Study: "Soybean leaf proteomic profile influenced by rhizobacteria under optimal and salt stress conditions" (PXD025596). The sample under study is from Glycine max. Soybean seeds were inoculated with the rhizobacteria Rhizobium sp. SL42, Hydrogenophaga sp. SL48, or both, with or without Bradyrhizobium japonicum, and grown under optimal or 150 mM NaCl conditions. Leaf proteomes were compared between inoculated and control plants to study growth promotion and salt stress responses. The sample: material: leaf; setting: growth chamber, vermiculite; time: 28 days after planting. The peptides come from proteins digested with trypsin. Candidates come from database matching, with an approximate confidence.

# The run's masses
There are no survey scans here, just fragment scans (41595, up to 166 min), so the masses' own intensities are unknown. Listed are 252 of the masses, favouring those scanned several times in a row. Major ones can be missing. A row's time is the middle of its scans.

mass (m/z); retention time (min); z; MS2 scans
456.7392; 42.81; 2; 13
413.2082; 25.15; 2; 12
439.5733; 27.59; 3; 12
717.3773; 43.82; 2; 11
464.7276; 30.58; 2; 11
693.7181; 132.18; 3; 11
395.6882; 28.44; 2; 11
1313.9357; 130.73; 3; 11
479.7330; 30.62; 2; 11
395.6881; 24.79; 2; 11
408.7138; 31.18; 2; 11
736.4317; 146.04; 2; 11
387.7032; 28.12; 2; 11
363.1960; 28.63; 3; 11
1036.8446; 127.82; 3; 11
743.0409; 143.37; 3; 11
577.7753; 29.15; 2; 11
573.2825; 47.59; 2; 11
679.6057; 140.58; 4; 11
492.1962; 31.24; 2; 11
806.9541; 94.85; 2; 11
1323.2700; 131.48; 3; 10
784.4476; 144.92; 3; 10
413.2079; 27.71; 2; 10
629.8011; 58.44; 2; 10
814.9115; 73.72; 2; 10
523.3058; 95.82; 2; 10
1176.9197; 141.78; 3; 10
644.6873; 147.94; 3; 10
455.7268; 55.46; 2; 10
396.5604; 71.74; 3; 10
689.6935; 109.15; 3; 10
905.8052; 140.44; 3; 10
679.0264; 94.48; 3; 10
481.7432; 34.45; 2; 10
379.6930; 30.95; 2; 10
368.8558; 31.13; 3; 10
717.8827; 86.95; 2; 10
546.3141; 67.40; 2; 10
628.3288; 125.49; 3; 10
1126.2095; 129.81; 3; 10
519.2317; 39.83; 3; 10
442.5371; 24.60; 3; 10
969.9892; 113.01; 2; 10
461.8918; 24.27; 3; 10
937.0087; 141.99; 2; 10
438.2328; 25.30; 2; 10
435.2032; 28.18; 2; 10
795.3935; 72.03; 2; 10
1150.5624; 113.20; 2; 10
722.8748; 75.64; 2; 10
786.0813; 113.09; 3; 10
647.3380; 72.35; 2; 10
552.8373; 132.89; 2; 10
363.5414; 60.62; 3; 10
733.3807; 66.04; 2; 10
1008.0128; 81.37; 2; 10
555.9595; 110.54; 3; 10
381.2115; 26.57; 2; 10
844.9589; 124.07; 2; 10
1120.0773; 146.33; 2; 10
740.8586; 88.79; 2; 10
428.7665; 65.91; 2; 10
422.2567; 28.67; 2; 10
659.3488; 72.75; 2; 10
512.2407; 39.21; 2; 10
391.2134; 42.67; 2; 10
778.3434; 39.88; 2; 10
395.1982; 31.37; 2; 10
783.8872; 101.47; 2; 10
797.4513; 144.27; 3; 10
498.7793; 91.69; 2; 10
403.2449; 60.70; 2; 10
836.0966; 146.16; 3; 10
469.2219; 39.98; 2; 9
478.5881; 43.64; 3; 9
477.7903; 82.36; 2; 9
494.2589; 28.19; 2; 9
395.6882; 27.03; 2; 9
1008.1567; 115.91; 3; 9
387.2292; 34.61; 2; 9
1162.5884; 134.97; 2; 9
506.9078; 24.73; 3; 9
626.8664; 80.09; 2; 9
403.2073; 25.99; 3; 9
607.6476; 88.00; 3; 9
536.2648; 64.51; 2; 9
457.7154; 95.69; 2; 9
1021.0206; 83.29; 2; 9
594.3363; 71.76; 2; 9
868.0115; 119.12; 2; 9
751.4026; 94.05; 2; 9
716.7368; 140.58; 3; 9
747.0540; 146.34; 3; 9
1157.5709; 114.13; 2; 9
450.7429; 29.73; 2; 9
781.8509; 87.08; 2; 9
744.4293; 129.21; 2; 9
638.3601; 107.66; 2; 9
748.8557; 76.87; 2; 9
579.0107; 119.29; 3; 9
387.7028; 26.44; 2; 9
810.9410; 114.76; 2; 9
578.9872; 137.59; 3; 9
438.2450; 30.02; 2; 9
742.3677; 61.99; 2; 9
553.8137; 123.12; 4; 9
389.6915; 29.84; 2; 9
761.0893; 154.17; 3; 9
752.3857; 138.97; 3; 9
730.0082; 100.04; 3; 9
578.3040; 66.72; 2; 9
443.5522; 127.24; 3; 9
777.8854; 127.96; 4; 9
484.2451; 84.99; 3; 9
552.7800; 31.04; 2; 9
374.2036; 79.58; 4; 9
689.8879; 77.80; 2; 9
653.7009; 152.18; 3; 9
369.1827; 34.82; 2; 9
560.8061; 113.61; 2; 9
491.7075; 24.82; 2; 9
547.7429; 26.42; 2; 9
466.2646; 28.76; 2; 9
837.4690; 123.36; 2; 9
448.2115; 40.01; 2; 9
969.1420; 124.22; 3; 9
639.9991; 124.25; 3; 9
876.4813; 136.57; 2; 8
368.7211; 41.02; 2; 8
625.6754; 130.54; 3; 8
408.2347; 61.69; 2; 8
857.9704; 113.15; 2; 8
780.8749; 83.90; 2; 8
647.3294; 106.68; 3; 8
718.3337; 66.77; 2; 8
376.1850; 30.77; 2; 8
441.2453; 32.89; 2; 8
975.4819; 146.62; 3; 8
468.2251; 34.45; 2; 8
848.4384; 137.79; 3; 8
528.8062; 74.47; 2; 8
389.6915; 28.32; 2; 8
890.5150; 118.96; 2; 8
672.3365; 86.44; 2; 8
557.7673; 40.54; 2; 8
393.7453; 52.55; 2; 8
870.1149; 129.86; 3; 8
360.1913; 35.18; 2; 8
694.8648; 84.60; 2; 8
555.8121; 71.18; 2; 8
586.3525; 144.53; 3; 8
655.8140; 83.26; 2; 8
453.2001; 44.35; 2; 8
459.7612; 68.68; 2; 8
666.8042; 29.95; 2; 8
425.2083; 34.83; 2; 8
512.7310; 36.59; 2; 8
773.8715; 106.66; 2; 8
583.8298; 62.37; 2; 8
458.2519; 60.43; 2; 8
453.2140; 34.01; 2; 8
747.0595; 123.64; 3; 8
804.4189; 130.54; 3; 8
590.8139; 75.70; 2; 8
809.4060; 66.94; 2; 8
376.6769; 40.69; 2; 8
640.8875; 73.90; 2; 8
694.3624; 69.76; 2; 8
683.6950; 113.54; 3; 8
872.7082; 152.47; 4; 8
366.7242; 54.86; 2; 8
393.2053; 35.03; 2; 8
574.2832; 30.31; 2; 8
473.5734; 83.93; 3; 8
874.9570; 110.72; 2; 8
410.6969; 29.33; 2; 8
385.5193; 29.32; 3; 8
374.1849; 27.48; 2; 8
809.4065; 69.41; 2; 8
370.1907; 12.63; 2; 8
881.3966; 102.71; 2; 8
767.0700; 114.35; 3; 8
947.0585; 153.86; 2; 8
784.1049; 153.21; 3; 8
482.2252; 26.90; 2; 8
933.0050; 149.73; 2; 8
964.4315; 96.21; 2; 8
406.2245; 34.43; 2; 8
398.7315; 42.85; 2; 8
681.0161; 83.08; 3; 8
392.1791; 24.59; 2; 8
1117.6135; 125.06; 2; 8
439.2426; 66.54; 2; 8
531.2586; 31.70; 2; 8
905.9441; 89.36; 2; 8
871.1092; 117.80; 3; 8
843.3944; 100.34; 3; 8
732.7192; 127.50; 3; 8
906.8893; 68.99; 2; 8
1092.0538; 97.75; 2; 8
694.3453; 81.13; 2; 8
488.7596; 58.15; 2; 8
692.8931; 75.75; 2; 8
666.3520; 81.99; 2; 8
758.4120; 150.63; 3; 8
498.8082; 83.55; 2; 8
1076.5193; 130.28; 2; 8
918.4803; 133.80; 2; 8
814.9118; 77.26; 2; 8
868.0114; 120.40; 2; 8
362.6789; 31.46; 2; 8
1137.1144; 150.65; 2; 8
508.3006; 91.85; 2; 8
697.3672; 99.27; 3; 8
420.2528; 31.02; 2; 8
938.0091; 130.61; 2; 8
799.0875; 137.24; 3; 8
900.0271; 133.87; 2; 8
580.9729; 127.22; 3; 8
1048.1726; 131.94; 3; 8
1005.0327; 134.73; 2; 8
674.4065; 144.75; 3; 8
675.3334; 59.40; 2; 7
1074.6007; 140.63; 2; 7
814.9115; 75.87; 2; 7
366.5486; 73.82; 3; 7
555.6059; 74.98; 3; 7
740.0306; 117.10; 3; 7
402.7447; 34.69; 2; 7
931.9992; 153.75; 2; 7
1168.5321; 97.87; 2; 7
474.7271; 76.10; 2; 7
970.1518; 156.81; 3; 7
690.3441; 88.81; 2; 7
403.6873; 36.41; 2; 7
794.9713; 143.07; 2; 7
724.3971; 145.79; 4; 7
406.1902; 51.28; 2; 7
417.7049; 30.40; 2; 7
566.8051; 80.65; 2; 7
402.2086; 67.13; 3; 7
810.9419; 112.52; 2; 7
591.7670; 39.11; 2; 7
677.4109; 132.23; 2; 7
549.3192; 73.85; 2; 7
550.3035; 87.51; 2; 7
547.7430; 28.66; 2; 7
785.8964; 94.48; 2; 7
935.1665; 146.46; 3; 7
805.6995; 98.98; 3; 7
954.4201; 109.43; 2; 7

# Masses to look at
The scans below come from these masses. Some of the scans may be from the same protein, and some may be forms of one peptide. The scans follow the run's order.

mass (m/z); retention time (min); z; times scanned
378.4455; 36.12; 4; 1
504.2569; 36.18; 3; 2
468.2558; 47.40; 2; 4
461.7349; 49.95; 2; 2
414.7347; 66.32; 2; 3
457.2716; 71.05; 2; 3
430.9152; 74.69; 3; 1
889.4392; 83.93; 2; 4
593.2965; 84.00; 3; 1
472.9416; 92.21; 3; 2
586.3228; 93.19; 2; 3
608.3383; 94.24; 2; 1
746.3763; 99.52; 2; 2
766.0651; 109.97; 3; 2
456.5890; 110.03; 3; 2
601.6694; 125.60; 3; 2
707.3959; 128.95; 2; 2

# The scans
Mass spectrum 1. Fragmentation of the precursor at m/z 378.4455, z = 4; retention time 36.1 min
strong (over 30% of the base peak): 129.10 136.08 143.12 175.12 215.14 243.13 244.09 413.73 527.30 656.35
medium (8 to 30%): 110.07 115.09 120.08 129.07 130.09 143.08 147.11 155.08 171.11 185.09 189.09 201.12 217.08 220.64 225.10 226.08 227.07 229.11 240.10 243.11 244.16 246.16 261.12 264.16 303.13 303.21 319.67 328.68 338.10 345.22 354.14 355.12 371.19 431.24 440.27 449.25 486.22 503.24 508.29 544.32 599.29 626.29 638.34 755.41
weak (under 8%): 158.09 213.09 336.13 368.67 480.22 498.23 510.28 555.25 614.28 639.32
Assigned peaks:
175.12	y1 +R
303.21	y2 +K
440.27	y3 +H
220.64	y3++
527.30	y4 +S
264.16	y4++
656.35	y5 +E
328.68	y5++
755.41	y6 +V
413.73	y7++ +A
449.25	y8++ +A
243.13	b2 +LE
371.19	b3 +Q
486.22	b4 +D
614.28	b5 +Q
158.09	y1-NH3
510.28	y4-NH3
638.34	y5-H2O
639.32	y5-NH3
319.67	y5-H2O++
215.14	a2
115.09	int AA-CO
143.08	int AA
143.12	int AV-CO
171.11	int AV
189.09	int ES-CO
217.08	int ES
225.10	int SH
244.09	int QD
336.13	int ESH-H2O
354.14	int ESH
110.07	H immonium
Call: LEQDQAAVESHKR
Certainty: 99%
Not ruled out: none close

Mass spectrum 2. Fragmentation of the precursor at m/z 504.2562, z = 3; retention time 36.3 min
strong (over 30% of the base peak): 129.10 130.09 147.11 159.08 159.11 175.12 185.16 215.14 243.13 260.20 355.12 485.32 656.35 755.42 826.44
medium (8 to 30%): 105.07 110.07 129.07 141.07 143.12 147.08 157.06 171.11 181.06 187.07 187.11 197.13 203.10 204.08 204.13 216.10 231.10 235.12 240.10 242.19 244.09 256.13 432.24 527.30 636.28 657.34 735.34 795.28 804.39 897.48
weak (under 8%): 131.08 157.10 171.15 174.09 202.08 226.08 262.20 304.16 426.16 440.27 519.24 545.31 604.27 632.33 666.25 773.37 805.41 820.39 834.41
The same neutral mass as scan 1, at another charge and at about the same time. Shared peaks include that scan's b2, y1, y3, y4, y5 and y6.
Assigned peaks:
175.12	y1 +R
440.27	y3 +HK
527.30	y4 +S
656.35	y5 +E
755.42	y6 +V
826.44	y7 +A
897.48	y8 +A
243.13	b2 +LE
215.14	a2
110.07	H immonium
Call: LEQDQAAVESHKR
Certainty: 99%
Not ruled out: none close

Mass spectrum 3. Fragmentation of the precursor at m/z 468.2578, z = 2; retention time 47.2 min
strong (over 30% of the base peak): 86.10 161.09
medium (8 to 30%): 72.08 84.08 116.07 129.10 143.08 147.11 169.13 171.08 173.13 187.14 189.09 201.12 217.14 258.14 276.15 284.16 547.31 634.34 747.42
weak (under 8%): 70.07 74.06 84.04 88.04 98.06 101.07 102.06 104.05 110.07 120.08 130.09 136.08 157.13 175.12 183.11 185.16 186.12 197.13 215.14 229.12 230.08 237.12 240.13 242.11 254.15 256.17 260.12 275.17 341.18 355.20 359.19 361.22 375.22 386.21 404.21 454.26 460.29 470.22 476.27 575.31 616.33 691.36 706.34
Assigned peaks:
147.11	y1 +K
276.15	y2 +E
375.22	y3 +V
476.27	y4 +T
547.31	y5 +A
634.34	y6 +S
747.42	y7 +L
189.09	b2 +ST
129.10	y1-H2O
130.09	y1-NH3
258.14	y2-H2O
616.33	y6-H2O
171.08	b2-H2O
284.16	b3-H2O
161.09	a2
173.13	int LS-CO
183.11	int LS-H2O
187.14	int TL-CO
197.13	int TL-H2O
201.12	int LS
215.14	int TL
229.12	int VE
242.11	int SAT-H2O
260.12	int SAT
359.19	int SATV
72.08	V immonium
74.06	T immonium
84.04	E-H2O immonium
84.08	K-NH3 immonium
86.10	L/I immonium
102.06	E immonium
Call: STLSATVEK
Certainty: 99%
Not ruled out: none close

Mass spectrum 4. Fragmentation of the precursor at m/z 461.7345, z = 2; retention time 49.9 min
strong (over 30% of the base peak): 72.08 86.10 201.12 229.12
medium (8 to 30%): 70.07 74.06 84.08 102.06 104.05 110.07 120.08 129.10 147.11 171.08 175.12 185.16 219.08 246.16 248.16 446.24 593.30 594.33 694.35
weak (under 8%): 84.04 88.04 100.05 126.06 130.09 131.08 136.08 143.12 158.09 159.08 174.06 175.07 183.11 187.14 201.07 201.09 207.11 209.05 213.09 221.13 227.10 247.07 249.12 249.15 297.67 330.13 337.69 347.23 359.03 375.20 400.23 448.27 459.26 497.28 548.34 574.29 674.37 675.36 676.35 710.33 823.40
Assigned peaks:
175.12	y1 +R
246.16	y2 +A
375.20	y3 +E
446.24	y4 +A
593.30	y5 +F
694.35	y6 +T
823.40	y7 +E
229.12	b2 +VE
158.09	y1-NH3
201.12	a2
201.09	int AE
221.13	int TF-CO
249.12	int TF
72.08	V immonium
74.06	T immonium
84.04	E-H2O immonium
102.06	E immonium
120.08	F immonium
Call: VETFAEAR
Certainty: 99%
Not ruled out: none close

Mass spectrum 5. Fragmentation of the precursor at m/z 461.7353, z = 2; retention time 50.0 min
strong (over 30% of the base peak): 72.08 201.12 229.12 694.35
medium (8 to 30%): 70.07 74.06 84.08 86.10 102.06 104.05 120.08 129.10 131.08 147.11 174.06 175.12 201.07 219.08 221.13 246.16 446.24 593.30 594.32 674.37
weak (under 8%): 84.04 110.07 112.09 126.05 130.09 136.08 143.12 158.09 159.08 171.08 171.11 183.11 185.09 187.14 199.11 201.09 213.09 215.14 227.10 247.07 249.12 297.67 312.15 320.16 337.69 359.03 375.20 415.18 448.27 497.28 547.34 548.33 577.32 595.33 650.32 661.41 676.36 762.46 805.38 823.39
The same precursor as scan 4 and at about the same time. Shared peaks include that scan's b2, y1, y2, y3, y4, y5, y6 and y7.
Assigned peaks:
175.12	y1 +R
246.16	y2 +A
375.20	y3 +E
446.24	y4 +A
593.30	y5 +F
694.35	y6 +T
823.39	y7 +E
229.12	b2 +VE
158.09	y1-NH3
805.38	y7-H2O
312.15	b3-H2O
201.12	a2
201.09	int AE
221.13	int TF-CO
249.12	int TF
320.16	int TFA
72.08	V immonium
74.06	T immonium
84.04	E-H2O immonium
102.06	E immonium
112.09	R-NH3 immonium
120.08	F immonium
Call: VETFAEAR
Certainty: 99%
Not ruled out: none close

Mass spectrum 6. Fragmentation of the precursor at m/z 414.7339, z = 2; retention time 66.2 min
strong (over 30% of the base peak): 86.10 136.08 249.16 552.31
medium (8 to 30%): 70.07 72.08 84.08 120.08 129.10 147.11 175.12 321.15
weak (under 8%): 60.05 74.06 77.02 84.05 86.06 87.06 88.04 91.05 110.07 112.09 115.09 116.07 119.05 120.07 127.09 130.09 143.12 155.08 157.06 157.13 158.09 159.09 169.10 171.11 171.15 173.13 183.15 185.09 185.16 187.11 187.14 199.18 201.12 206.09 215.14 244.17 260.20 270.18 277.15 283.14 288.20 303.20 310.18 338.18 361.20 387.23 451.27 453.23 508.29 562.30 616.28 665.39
Assigned peaks:
147.11	y1 +K
310.18	y2 +Y
552.31	y5 +KGG
665.39	y6 +L
277.15	b2 +YL
129.10	y1-H2O
130.09	y1-NH3
249.16	a2
84.08	K-NH3 immonium
86.10	L/I immonium
136.08	Y immonium
Call: YLKGGYK
Certainty: 35%
Not ruled out: none close

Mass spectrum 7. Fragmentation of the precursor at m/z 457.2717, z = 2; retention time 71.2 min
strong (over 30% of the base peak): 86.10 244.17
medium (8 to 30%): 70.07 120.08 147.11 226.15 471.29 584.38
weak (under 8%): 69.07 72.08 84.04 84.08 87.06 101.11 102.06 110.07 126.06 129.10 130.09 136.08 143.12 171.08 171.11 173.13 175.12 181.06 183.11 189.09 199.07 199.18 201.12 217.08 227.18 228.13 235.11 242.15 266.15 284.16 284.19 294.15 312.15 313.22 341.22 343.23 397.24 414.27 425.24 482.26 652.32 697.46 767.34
Assigned peaks:
147.11	y1 +K
244.17	y2 +P
343.23	y3 +V
414.27	y4 +A
471.29	y5 +G
584.38	y6 +I
697.46	y7 +I
217.08	b2 +ES
129.10	y1-H2O
130.09	y1-NH3
226.15	y2-H2O
397.24	y4-NH3
199.07	b2-H2O
312.15	b3-H2O
425.24	b4-H2O
482.26	b5-H2O
102.06	a1
189.09	a2
143.12	int IG-CO
171.11	int IG
173.13	int SI-CO
183.11	int SI-H2O
199.18	int II-CO
201.12	int SI
227.18	int II
228.13	int GAV
242.15	int IGA
341.22	int IGAV
70.07	P immonium
72.08	V immonium
84.04	E-H2O immonium
84.08	K-NH3 immonium
86.10	L/I immonium
101.11	K immonium
Call: ESIIGAVPK
Certainty: 99%
Not ruled out: none close

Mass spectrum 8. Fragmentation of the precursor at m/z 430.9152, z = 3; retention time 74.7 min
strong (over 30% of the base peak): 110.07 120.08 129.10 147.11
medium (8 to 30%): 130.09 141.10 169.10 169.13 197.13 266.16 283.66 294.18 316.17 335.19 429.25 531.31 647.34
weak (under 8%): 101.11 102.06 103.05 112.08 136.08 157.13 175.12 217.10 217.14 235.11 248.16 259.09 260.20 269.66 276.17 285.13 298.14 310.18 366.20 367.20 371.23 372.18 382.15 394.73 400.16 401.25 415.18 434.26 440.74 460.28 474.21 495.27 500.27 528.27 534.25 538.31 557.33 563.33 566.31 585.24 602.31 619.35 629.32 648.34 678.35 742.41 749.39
Assigned peaks:
147.11	y1 +K
248.16	y2 +T
335.19	y3 +S
434.26	y4 +V
531.31	y5 +P
266.16	y5++
276.17	b2 +FK
534.25	b4 +EE
647.34	b5 +I
129.10	y1-H2O
130.09	y1-NH3
563.33	y10-H2O++
629.32	b5-H2O
742.41	b6-H2O
619.35	a5
169.13	int PV-CO
197.13	int PV
259.09	int EE
372.18	int EEI
500.27	int KEEI
101.11	K immonium
102.06	E immonium
120.08	F immonium
Call: FKEEIIPVSTK
Certainty: 99%
Not ruled out: none close

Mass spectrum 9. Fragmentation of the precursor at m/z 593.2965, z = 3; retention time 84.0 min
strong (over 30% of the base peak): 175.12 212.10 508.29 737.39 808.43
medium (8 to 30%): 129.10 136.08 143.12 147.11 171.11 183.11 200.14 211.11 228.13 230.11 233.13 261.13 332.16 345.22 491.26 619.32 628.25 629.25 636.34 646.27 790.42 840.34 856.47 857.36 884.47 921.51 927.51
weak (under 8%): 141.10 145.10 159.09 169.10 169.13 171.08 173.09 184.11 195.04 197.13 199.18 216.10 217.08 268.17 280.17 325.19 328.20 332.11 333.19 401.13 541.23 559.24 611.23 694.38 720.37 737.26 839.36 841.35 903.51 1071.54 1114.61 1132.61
Assigned peaks:
175.12	y1 +R
345.22	y3 +GI
508.29	y4 +Y
636.34	y5 +Q
737.39	y6 +T
808.43	y7 +A
921.51	y8 +I
1132.61	y10 +PN
228.13	b2 +LN
559.24	b5 +TDD
646.27	b6 +S
857.36	b8 +PN
328.20	y3-NH3
491.26	y4-NH3
619.32	y5-NH3
720.37	y6-NH3
790.42	y7-H2O
903.51	y8-H2O
1114.61	y10-H2O
211.11	b2-NH3
541.23	b5-H2O
628.25	b6-H2O
629.25	b6-NH3
839.36	b8-H2O
840.34	b8-NH3
200.14	a2
143.12	int GI-CO
145.10	int AT-CO
171.11	int GI
173.09	int AT
184.11	int PN-CO
212.10	int PN
216.10	int NT
217.08	int TD
230.11	int TQ
325.19	int PNI
332.11	int TDD
136.08	Y immonium
Call: LNTDDSPNIATQYGIR
Certainty: 99%
Not ruled out: none close

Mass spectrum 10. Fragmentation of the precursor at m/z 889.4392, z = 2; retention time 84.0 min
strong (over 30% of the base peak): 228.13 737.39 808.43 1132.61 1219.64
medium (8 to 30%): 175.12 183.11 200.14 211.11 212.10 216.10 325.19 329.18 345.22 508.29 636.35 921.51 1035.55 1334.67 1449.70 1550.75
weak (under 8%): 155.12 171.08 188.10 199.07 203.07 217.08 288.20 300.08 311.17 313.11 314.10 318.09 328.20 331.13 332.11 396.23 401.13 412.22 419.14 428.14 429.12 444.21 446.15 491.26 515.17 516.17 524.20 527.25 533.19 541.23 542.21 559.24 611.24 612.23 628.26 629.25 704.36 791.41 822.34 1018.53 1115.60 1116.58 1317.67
Same neutral mass as scan 9, in a different charge state and at about the same time. Recurring here: that scan's y1, y3, y4, y5, y6, y7, y8 and y10.
Assigned peaks:
175.12	y1 +R
288.20	y2 +I
345.22	y3 +G
508.29	y4 +Y
636.35	y5 +Q
737.39	y6 +T
808.43	y7 +A
921.51	y8 +I
1035.55	y9 +N
1132.61	y10 +P
1219.64	y11 +S
1334.67	y12 +D
1449.70	y13 +D
1550.75	y14 +T
228.13	b2 +LN
329.18	b3 +T
444.21	b4 +D
559.24	b5 +D
328.20	y3-NH3
491.26	y4-NH3
1018.53	y9-NH3
211.11	b2-NH3
311.17	b3-H2O
541.23	b5-H2O
542.21	b5-NH3
628.26	b6-H2O
200.14	a2
188.10	int NT-CO
199.07	int TD-H2O
203.07	int DS
212.10	int PN
216.10	int NT
217.08	int TD
300.08	int DDS-H2O
313.11	int NTD-H2O
314.10	int TDD-H2O
318.09	int DDS
325.19	int PNI
331.13	int NTD
332.11	int TDD
396.23	int PNIA
412.22	int SPNI
419.14	int TDDS
446.15	int NTDD
Call: LNTDDSPNIATQYGIR
Certainty: 99%
Not ruled out: none close

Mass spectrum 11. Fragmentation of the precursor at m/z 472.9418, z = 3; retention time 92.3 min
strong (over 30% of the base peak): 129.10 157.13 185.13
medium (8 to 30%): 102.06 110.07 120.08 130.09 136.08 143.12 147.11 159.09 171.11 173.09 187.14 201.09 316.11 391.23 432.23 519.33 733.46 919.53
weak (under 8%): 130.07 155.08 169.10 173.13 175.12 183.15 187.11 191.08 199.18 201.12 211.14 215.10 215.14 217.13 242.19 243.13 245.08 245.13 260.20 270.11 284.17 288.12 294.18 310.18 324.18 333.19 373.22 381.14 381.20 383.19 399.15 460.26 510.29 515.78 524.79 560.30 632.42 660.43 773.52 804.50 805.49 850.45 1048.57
Assigned peaks:
147.11	y1 +K
294.18	y2 +F
391.23	y3 +P
519.33	y4 +K
632.42	y5 +L
733.46	y6 +T
804.50	y7 +A
919.53	y8 +D
460.26	y8++
1048.57	y9 +E
524.79	y9++
560.30	y10++ +A
185.13	b2 +AL
129.10	y1-H2O
130.09	y1-NH3
373.22	y3-H2O
515.78	y9-H2O++
157.13	a2
155.08	int AT-H2O
173.09	int AT
187.14	int TL-CO
201.09	int AE
215.14	int TL
217.13	int PF-CO
242.19	int LK
245.08	int ED
245.13	int PF
270.11	int DAT-H2O
288.12	int DAT
316.11	int AED
102.06	E immonium
120.08	F immonium
Call: ALLAEDATLKPFK
Certainty: 99%
Not ruled out: none close

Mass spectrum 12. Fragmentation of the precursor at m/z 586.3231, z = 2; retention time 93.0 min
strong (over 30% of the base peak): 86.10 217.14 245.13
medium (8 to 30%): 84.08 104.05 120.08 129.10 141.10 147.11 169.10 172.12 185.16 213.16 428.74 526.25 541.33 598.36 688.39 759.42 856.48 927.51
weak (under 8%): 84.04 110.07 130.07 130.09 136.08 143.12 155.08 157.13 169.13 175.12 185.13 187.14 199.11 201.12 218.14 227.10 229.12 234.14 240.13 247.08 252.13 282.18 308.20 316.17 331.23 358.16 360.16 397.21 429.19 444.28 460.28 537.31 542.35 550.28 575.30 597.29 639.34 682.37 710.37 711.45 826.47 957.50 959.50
Assigned peaks:
147.11	y1 +K
331.23	y3 +LA
460.28	y4 +E
575.30	y5 +D
688.39	y6 +I
759.42	y7 +A
856.48	y8 +P
428.74	y8++
927.51	y9 +A
245.13	b2 +MI
316.17	b3 +A
129.10	y1-H2O
130.09	y1-NH3
201.12	y2-NH3
217.14	a2
141.10	int AP-CO
157.13	int IA-CO
169.10	int AP
185.13	int IA
229.12	int ID
240.13	int APA
282.18	int IAP
358.16	int IDE
397.21	int PAID
526.25	int PAIDE
639.34	int PAIDEL
84.04	E-H2O immonium
84.08	K-NH3 immonium
86.10	L/I immonium
104.05	M immonium
Call: MIAPAIDELAK
Certainty: 99%
Not ruled out: none close
Probably mixed in: VLMDLGPPISK (2+, m/z 585.33): b2 213.16, y2 234.14, y4 444.28, y5 541.33, y6 598.36, y8 826.47, y9 957.50

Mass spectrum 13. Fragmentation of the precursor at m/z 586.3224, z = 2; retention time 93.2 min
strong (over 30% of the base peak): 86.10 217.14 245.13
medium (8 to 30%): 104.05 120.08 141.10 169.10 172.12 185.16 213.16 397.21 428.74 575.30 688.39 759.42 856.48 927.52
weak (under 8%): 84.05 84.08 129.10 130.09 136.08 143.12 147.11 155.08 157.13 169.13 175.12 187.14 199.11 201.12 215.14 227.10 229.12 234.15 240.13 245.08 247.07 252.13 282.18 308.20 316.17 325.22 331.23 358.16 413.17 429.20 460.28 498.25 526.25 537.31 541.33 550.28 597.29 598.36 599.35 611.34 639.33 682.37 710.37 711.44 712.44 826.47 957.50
Same precursor as scan 12 and at about the same time. Recurring here: that scan's y3, y4, y5, y6, y7, y8, y8++ and y9.
Assigned peaks:
147.11	y1 +K
331.23	y3 +LA
460.28	y4 +E
575.30	y5 +D
688.39	y6 +I
759.42	y7 +A
856.48	y8 +P
428.74	y8++
927.52	y9 +A
245.13	b2 +MI
316.17	b3 +A
129.10	y1-H2O
130.09	y1-NH3
201.12	y2-NH3
217.14	a2
141.10	int AP-CO
169.10	int AP
229.12	int ID
240.13	int APA
245.08	int DE
282.18	int IAP
358.16	int IDE
397.21	int PAID
429.20	int AIDE
526.25	int PAIDE
639.33	int PAIDEL
84.05	E-H2O immonium
84.08	K-NH3 immonium
86.10	L/I immonium
104.05	M immonium
Call: MIAPAIDELAK
Certainty: 99%
Not ruled out: none close
Probably mixed in: VLMDLGPPISK (2+, m/z 585.33): b2 213.16, y2 234.15, y5 541.33, y6 598.36, y7 711.44, y8 826.47

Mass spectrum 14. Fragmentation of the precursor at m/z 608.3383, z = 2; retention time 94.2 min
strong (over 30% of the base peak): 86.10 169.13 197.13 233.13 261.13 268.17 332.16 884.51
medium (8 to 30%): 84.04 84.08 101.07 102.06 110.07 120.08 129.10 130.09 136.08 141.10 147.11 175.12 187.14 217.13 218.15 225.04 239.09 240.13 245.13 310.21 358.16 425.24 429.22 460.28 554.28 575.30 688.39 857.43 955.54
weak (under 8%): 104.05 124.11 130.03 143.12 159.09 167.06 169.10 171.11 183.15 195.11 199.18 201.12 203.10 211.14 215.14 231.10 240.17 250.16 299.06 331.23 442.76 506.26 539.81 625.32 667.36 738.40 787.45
Assigned peaks:
147.11	y1 +K
218.15	y2 +A
331.23	y3 +L
460.28	y4 +E
575.30	y5 +D
688.39	y6 +I
884.51	y8 +PV
442.76	y8++
955.54	y9 +A
261.13	b2 +M(+15.99)I
332.16	b3 +A
429.22	b4 +P
129.10	y1-H2O
130.09	y1-NH3
201.12	y2-NH3
197.13	b2-CH4SO
268.17	b3-CH4SO
233.13	a2
141.10	int AP-CO
169.10	int AP
310.21	int PVI
358.16	int IDE
425.24	int PVID
554.28	int PVIDE
667.36	int PVIDEL
84.04	E-H2O immonium
84.08	K-NH3 immonium
86.10	L/I immonium
102.06	E immonium
104.05	M immonium
Call: M(+15.99)IAPVIDELAK
Certainty: 99%
Not ruled out: none close

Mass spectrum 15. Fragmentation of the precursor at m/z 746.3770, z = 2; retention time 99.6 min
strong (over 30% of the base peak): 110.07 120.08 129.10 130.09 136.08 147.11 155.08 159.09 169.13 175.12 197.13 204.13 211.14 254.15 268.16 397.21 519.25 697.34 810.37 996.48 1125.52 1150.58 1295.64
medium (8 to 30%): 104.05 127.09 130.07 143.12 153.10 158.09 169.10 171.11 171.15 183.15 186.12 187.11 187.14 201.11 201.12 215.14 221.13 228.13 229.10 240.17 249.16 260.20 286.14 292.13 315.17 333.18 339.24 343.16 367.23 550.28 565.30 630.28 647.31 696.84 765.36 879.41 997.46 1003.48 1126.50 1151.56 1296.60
Assigned peaks:
147.11	y1 +K
204.13	y2 +G
333.18	y3 +E
519.25	y4 +W
647.31	y5 +Q
810.37	y6 +Y
996.48	y8 +SV
1125.52	y9 +E
1295.64	y11 +GI
696.84	y12++ +P
197.13	b2 +VP
254.15	b3 +G
367.23	b4 +I
129.10	y1-H2O
130.09	y1-NH3
186.12	y2-H2O
187.11	y2-NH3
315.17	y3-H2O
630.28	y5-NH3
565.30	b6-H2O
169.13	a2
339.24	a4
127.09	int PG-CO
143.12	int GI-CO
155.08	int PG
171.11	int GI
268.16	int PGI
292.13	int YQ
397.21	int PGIE
136.08	Y immonium
159.09	W immonium
697.34	y12++ M+1
Call: VPGIESVYQWEGK
Certainty: 99%
Not ruled out: none close

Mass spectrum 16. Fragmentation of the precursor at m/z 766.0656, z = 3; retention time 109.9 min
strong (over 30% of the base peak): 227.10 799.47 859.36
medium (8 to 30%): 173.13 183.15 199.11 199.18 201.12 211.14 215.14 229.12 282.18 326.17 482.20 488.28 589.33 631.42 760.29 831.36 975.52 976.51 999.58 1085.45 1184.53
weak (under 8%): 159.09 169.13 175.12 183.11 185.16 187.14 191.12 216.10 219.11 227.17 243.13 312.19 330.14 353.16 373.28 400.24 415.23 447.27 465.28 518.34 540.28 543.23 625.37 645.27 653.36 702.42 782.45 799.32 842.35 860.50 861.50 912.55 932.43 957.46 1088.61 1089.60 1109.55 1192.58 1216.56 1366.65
Assigned peaks:
488.28	y5
589.33	y6 +T
702.42	y7 +I
799.47	y8 +P
400.24	y8++
912.55	y9 +L
999.58	y10 +S
216.10	b2 +TN
353.16	b3 +H
482.20	b4 +E
760.29	b6 +YD
859.36	b7 +V
1085.45	b9 +PE
543.23	b9++
1184.53	b10 +V
782.45	y8-NH3
831.36	a7
173.13	int IS-CO
183.11	int IS-H2O
183.15	int LP-CO
187.14	int IT-CO
199.11	int PE-CO
201.12	int IS
211.14	int LP
215.14	int IT
227.10	int PE
229.12	int EV
312.19	int PIT
326.17	int VPE
330.14	int TGGN
540.28	int PITGGN
Call: TNHEYDVPEVISLPITGGNLK
Certainty: 99%
Not ruled out: none close

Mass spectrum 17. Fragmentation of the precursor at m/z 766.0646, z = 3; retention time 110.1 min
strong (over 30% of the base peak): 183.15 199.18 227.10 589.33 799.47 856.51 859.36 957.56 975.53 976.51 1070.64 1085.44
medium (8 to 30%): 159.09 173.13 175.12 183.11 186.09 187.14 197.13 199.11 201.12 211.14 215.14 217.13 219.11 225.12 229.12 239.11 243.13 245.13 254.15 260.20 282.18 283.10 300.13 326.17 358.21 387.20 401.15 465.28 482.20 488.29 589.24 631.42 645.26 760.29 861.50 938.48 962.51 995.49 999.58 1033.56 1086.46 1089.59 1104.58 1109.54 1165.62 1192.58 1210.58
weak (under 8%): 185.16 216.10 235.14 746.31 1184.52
Same precursor as scan 16 and at about the same time. Shared peaks include that scan's b6, b7, b9, b10, y5, y6, y8 and y10.
Assigned peaks:
260.20	y2 +LK
488.29	y5 +GGN
589.33	y6 +T
799.47	y8 +PI
999.58	y10 +SL
216.10	b2 +TN
482.20	b4 +HE
645.26	b5 +Y
760.29	b6 +D
859.36	b7 +V
1085.44	b9 +PE
1184.52	b10 +V
326.17	int VPE
Call: TNHEYDVPEVISLPITGGNLK
Certainty: 99%
Not ruled out: none close

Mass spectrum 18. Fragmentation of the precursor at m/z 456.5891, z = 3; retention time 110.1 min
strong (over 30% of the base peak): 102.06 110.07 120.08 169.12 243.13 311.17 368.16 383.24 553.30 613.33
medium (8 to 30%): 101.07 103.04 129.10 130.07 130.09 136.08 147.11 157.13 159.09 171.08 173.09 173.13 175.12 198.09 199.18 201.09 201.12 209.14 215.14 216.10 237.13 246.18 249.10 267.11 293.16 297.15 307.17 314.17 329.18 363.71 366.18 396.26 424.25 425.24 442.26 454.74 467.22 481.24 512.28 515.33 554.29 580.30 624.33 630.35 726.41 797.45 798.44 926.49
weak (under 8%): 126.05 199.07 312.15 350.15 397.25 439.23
Assigned peaks:
147.11	y1 +K
246.18	y2 +V
383.24	y3 +H
512.28	y4 +E
613.33	y5 +T
307.17	y5++
726.41	y6 +L
363.71	y6++
797.45	y7 +A
926.49	y8 +E
216.10	b2 +QS
329.18	b3 +L
442.26	b4 +L
129.10	y1-H2O
130.09	y1-NH3
454.74	y8-H2O++
198.09	b2-H2O
199.07	b2-NH3
311.17	b3-H2O
312.15	b3-NH3
424.25	b4-H2O
553.30	b5-H2O
624.33	b6-H2O
101.07	a1
173.09	int EA-CO
173.13	int SL-CO
201.09	int EA
201.12	int SL
209.14	int HV-CO
215.14	int LT
237.13	int HV
243.13	int LE
249.10	int EH-H2O
267.11	int EH
314.17	int LEA
350.15	int TEH-H2O
366.18	int EHV
368.16	int TEH
467.22	int TEHV
481.24	int LTEH
102.06	E immonium
110.07	H immonium
Call: QSLLEALTEHVK
Certainty: 99%
Not ruled out: none close

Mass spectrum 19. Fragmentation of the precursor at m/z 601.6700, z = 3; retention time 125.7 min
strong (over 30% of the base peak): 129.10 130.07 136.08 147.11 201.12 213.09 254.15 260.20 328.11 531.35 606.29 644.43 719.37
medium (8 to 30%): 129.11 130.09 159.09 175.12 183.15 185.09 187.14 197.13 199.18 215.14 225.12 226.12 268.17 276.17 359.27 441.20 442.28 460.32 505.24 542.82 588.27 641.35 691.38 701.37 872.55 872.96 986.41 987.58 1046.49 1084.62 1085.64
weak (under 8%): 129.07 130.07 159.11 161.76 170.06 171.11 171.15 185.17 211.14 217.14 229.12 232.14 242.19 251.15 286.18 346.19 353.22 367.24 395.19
Assigned peaks:
147.11	y1 +K
260.20	y2 +L
359.27	y3 +V
460.32	y4 +T
531.35	y5 +A
644.43	y6 +L
872.55	y8 +DL
987.58	y9 +D
1084.62	y10 +P
542.82	y10++
505.24	b5
606.29	b6 +T
719.37	b7 +L
1046.49	b10 +PDD
129.10	y1-H2O
130.09	y1-NH3
242.19	y2-H2O
588.27	b6-H2O
701.37	b7-H2O
691.38	a7
183.15	int LP-CO
185.09	int PD-CO
187.14	int TL-CO
197.13	int TL-H2O
201.12	int TV
211.14	int LP
213.09	int PD
215.14	int TL
229.12	int DL
268.17	int LAT-H2O
276.17	int FK
286.18	int LAT
328.11	int PDD
441.20	int LPDD
Call: GGFKDTLPDDLLATVLK
Certainty: 99%
Not ruled out: none close

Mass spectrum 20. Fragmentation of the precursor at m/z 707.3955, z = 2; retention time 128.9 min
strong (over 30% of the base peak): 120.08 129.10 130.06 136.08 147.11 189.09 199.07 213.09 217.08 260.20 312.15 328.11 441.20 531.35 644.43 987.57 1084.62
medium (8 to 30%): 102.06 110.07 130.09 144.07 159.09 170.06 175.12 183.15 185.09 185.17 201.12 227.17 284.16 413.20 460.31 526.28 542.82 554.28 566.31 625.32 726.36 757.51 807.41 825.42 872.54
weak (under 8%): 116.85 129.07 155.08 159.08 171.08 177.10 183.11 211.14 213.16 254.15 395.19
Against scan 19, the neutral mass is about 389.21 Da lighter. Shared peaks include scan 19's y2, y4, y5, y6, y8, y9, y10 and y10++. Shifted by that mass: that scan's b6 to 217.08 (b2 here).
Assigned peaks:
147.11	y1 +K
260.20	y2 +L
460.31	y4 +TV
531.35	y5 +A
644.43	y6 +L
757.51	y7 +L
872.54	y8 +D
987.57	y9 +D
1084.62	y10 +P
542.82	y10++
217.08	b2 +DT
129.10	y1-H2O
130.09	y1-NH3
199.07	b2-H2O
312.15	b3-H2O
189.09	a2
183.11	int TV-H2O
185.09	int PD-CO
185.17	int VL-CO
201.12	int TV
213.09	int PD
213.16	int VL
227.17	int LL
328.11	int PDD
441.20	int LPDD
554.28	int PDDLL
625.32	int PDDLLA
Call: DTLPDDLLATVLK
Certainty: 99%
Not ruled out: none close

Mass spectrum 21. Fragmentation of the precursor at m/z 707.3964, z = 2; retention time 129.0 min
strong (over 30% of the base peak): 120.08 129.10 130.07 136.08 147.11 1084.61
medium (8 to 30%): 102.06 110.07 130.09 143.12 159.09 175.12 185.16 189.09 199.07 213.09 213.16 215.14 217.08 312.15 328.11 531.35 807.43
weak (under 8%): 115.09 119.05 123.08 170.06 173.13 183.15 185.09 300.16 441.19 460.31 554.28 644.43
Same precursor as scan 20 and at about the same time. The peaks in common include that scan's b2, y1, y4, y5, y6 and y10.
Assigned peaks:
147.11	y1 +K
460.31	y4 +TVL
531.35	y5 +A
644.43	y6 +L
1084.61	y10
217.08	b2 +DT
129.10	y1-H2O
130.09	y1-NH3
199.07	b2-H2O
312.15	b3-H2O
189.09	a2
328.11	int PDD
441.19	int LPDD
554.28	int PDDLL
Call: DTLPDDLLATVLK
Certainty: 99%
Not ruled out: none close

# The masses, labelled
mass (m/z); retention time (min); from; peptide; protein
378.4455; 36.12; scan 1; LEQDQAAVESHKR; acetyl-CoA C-acyltransferase (I1KL36)
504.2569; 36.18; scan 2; LEQDQAAVESHKR; acetyl-CoA C-acyltransferase (I1KL36)
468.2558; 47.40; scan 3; STLSATVEK; Thioredoxin domain-containing protein (C6SVT5)
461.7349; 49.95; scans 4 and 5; VETFAEAR; acetyl-CoA C-acyltransferase (I1KL36)
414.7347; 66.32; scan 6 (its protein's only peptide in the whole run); YLKGGYK (only a guess); AAA+ ATPase domain-containing protein (K7M886), if the peptide is right (rests on one peptide)
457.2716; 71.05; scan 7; ESIIGAVPK; Thioredoxin domain-containing protein (C6SVT5)
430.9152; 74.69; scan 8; FKEEIIPVSTK; acetyl-CoA C-acyltransferase (I1KL36)
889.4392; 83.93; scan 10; LNTDDSPNIATQYGIR; Thioredoxin domain-containing protein (C6SVT5)
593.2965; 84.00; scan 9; LNTDDSPNIATQYGIR; Thioredoxin domain-containing protein (C6SVT5)
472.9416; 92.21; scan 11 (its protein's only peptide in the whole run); ALLAEDATLKPFK; Succinate dehydrogenase subunit 7B, mitochondrial (C6SYY0) (rests on one peptide)
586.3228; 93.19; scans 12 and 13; MIAPAIDELAK; Thioredoxin domain-containing protein (C6SVT5)
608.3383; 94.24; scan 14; M(+15.99)IAPVIDELAK; a variant or close relative of Thioredoxin domain-containing protein (C6SVT5)
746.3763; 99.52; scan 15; VPGIESVYQWEGK; Protein CutA, chloroplastic (C6TLS9)
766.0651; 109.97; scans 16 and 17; TNHEYDVPEVISLPITGGNLK; Protein CutA, chloroplastic (C6TLS9)
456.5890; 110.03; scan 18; QSLLEALTEHVK; Protein CutA, chloroplastic (C6TLS9)
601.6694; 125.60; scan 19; GGFKDTLPDDLLATVLK; acetyl-CoA C-acyltransferase (I1KL36)
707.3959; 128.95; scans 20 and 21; DTLPDDLLATVLK; acetyl-CoA C-acyltransferase (I1KL36)

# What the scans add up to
- Scans 1, 2, 4, 5, 8, 19, 20 and 21: 5 peptides of acetyl-CoA C-acyltransferase (LOC100789930, I1KL36). These scans cover residues 72-88, 187-194, 216-228 and 238-248 of its 445 residues.
- Scans 3, 7, 9, 10, 12, 13 and 14: 5 peptides of Thioredoxin domain-containing protein (LOC100305596, C6SVT5) or of its close relatives.
- Scans 15, 16, 17 and 18: 3 peptides of Protein CutA, chloroplastic (LOC100792337, C6TLS9). These scans cover residues 103-115 and 130-162 of its 173 residues.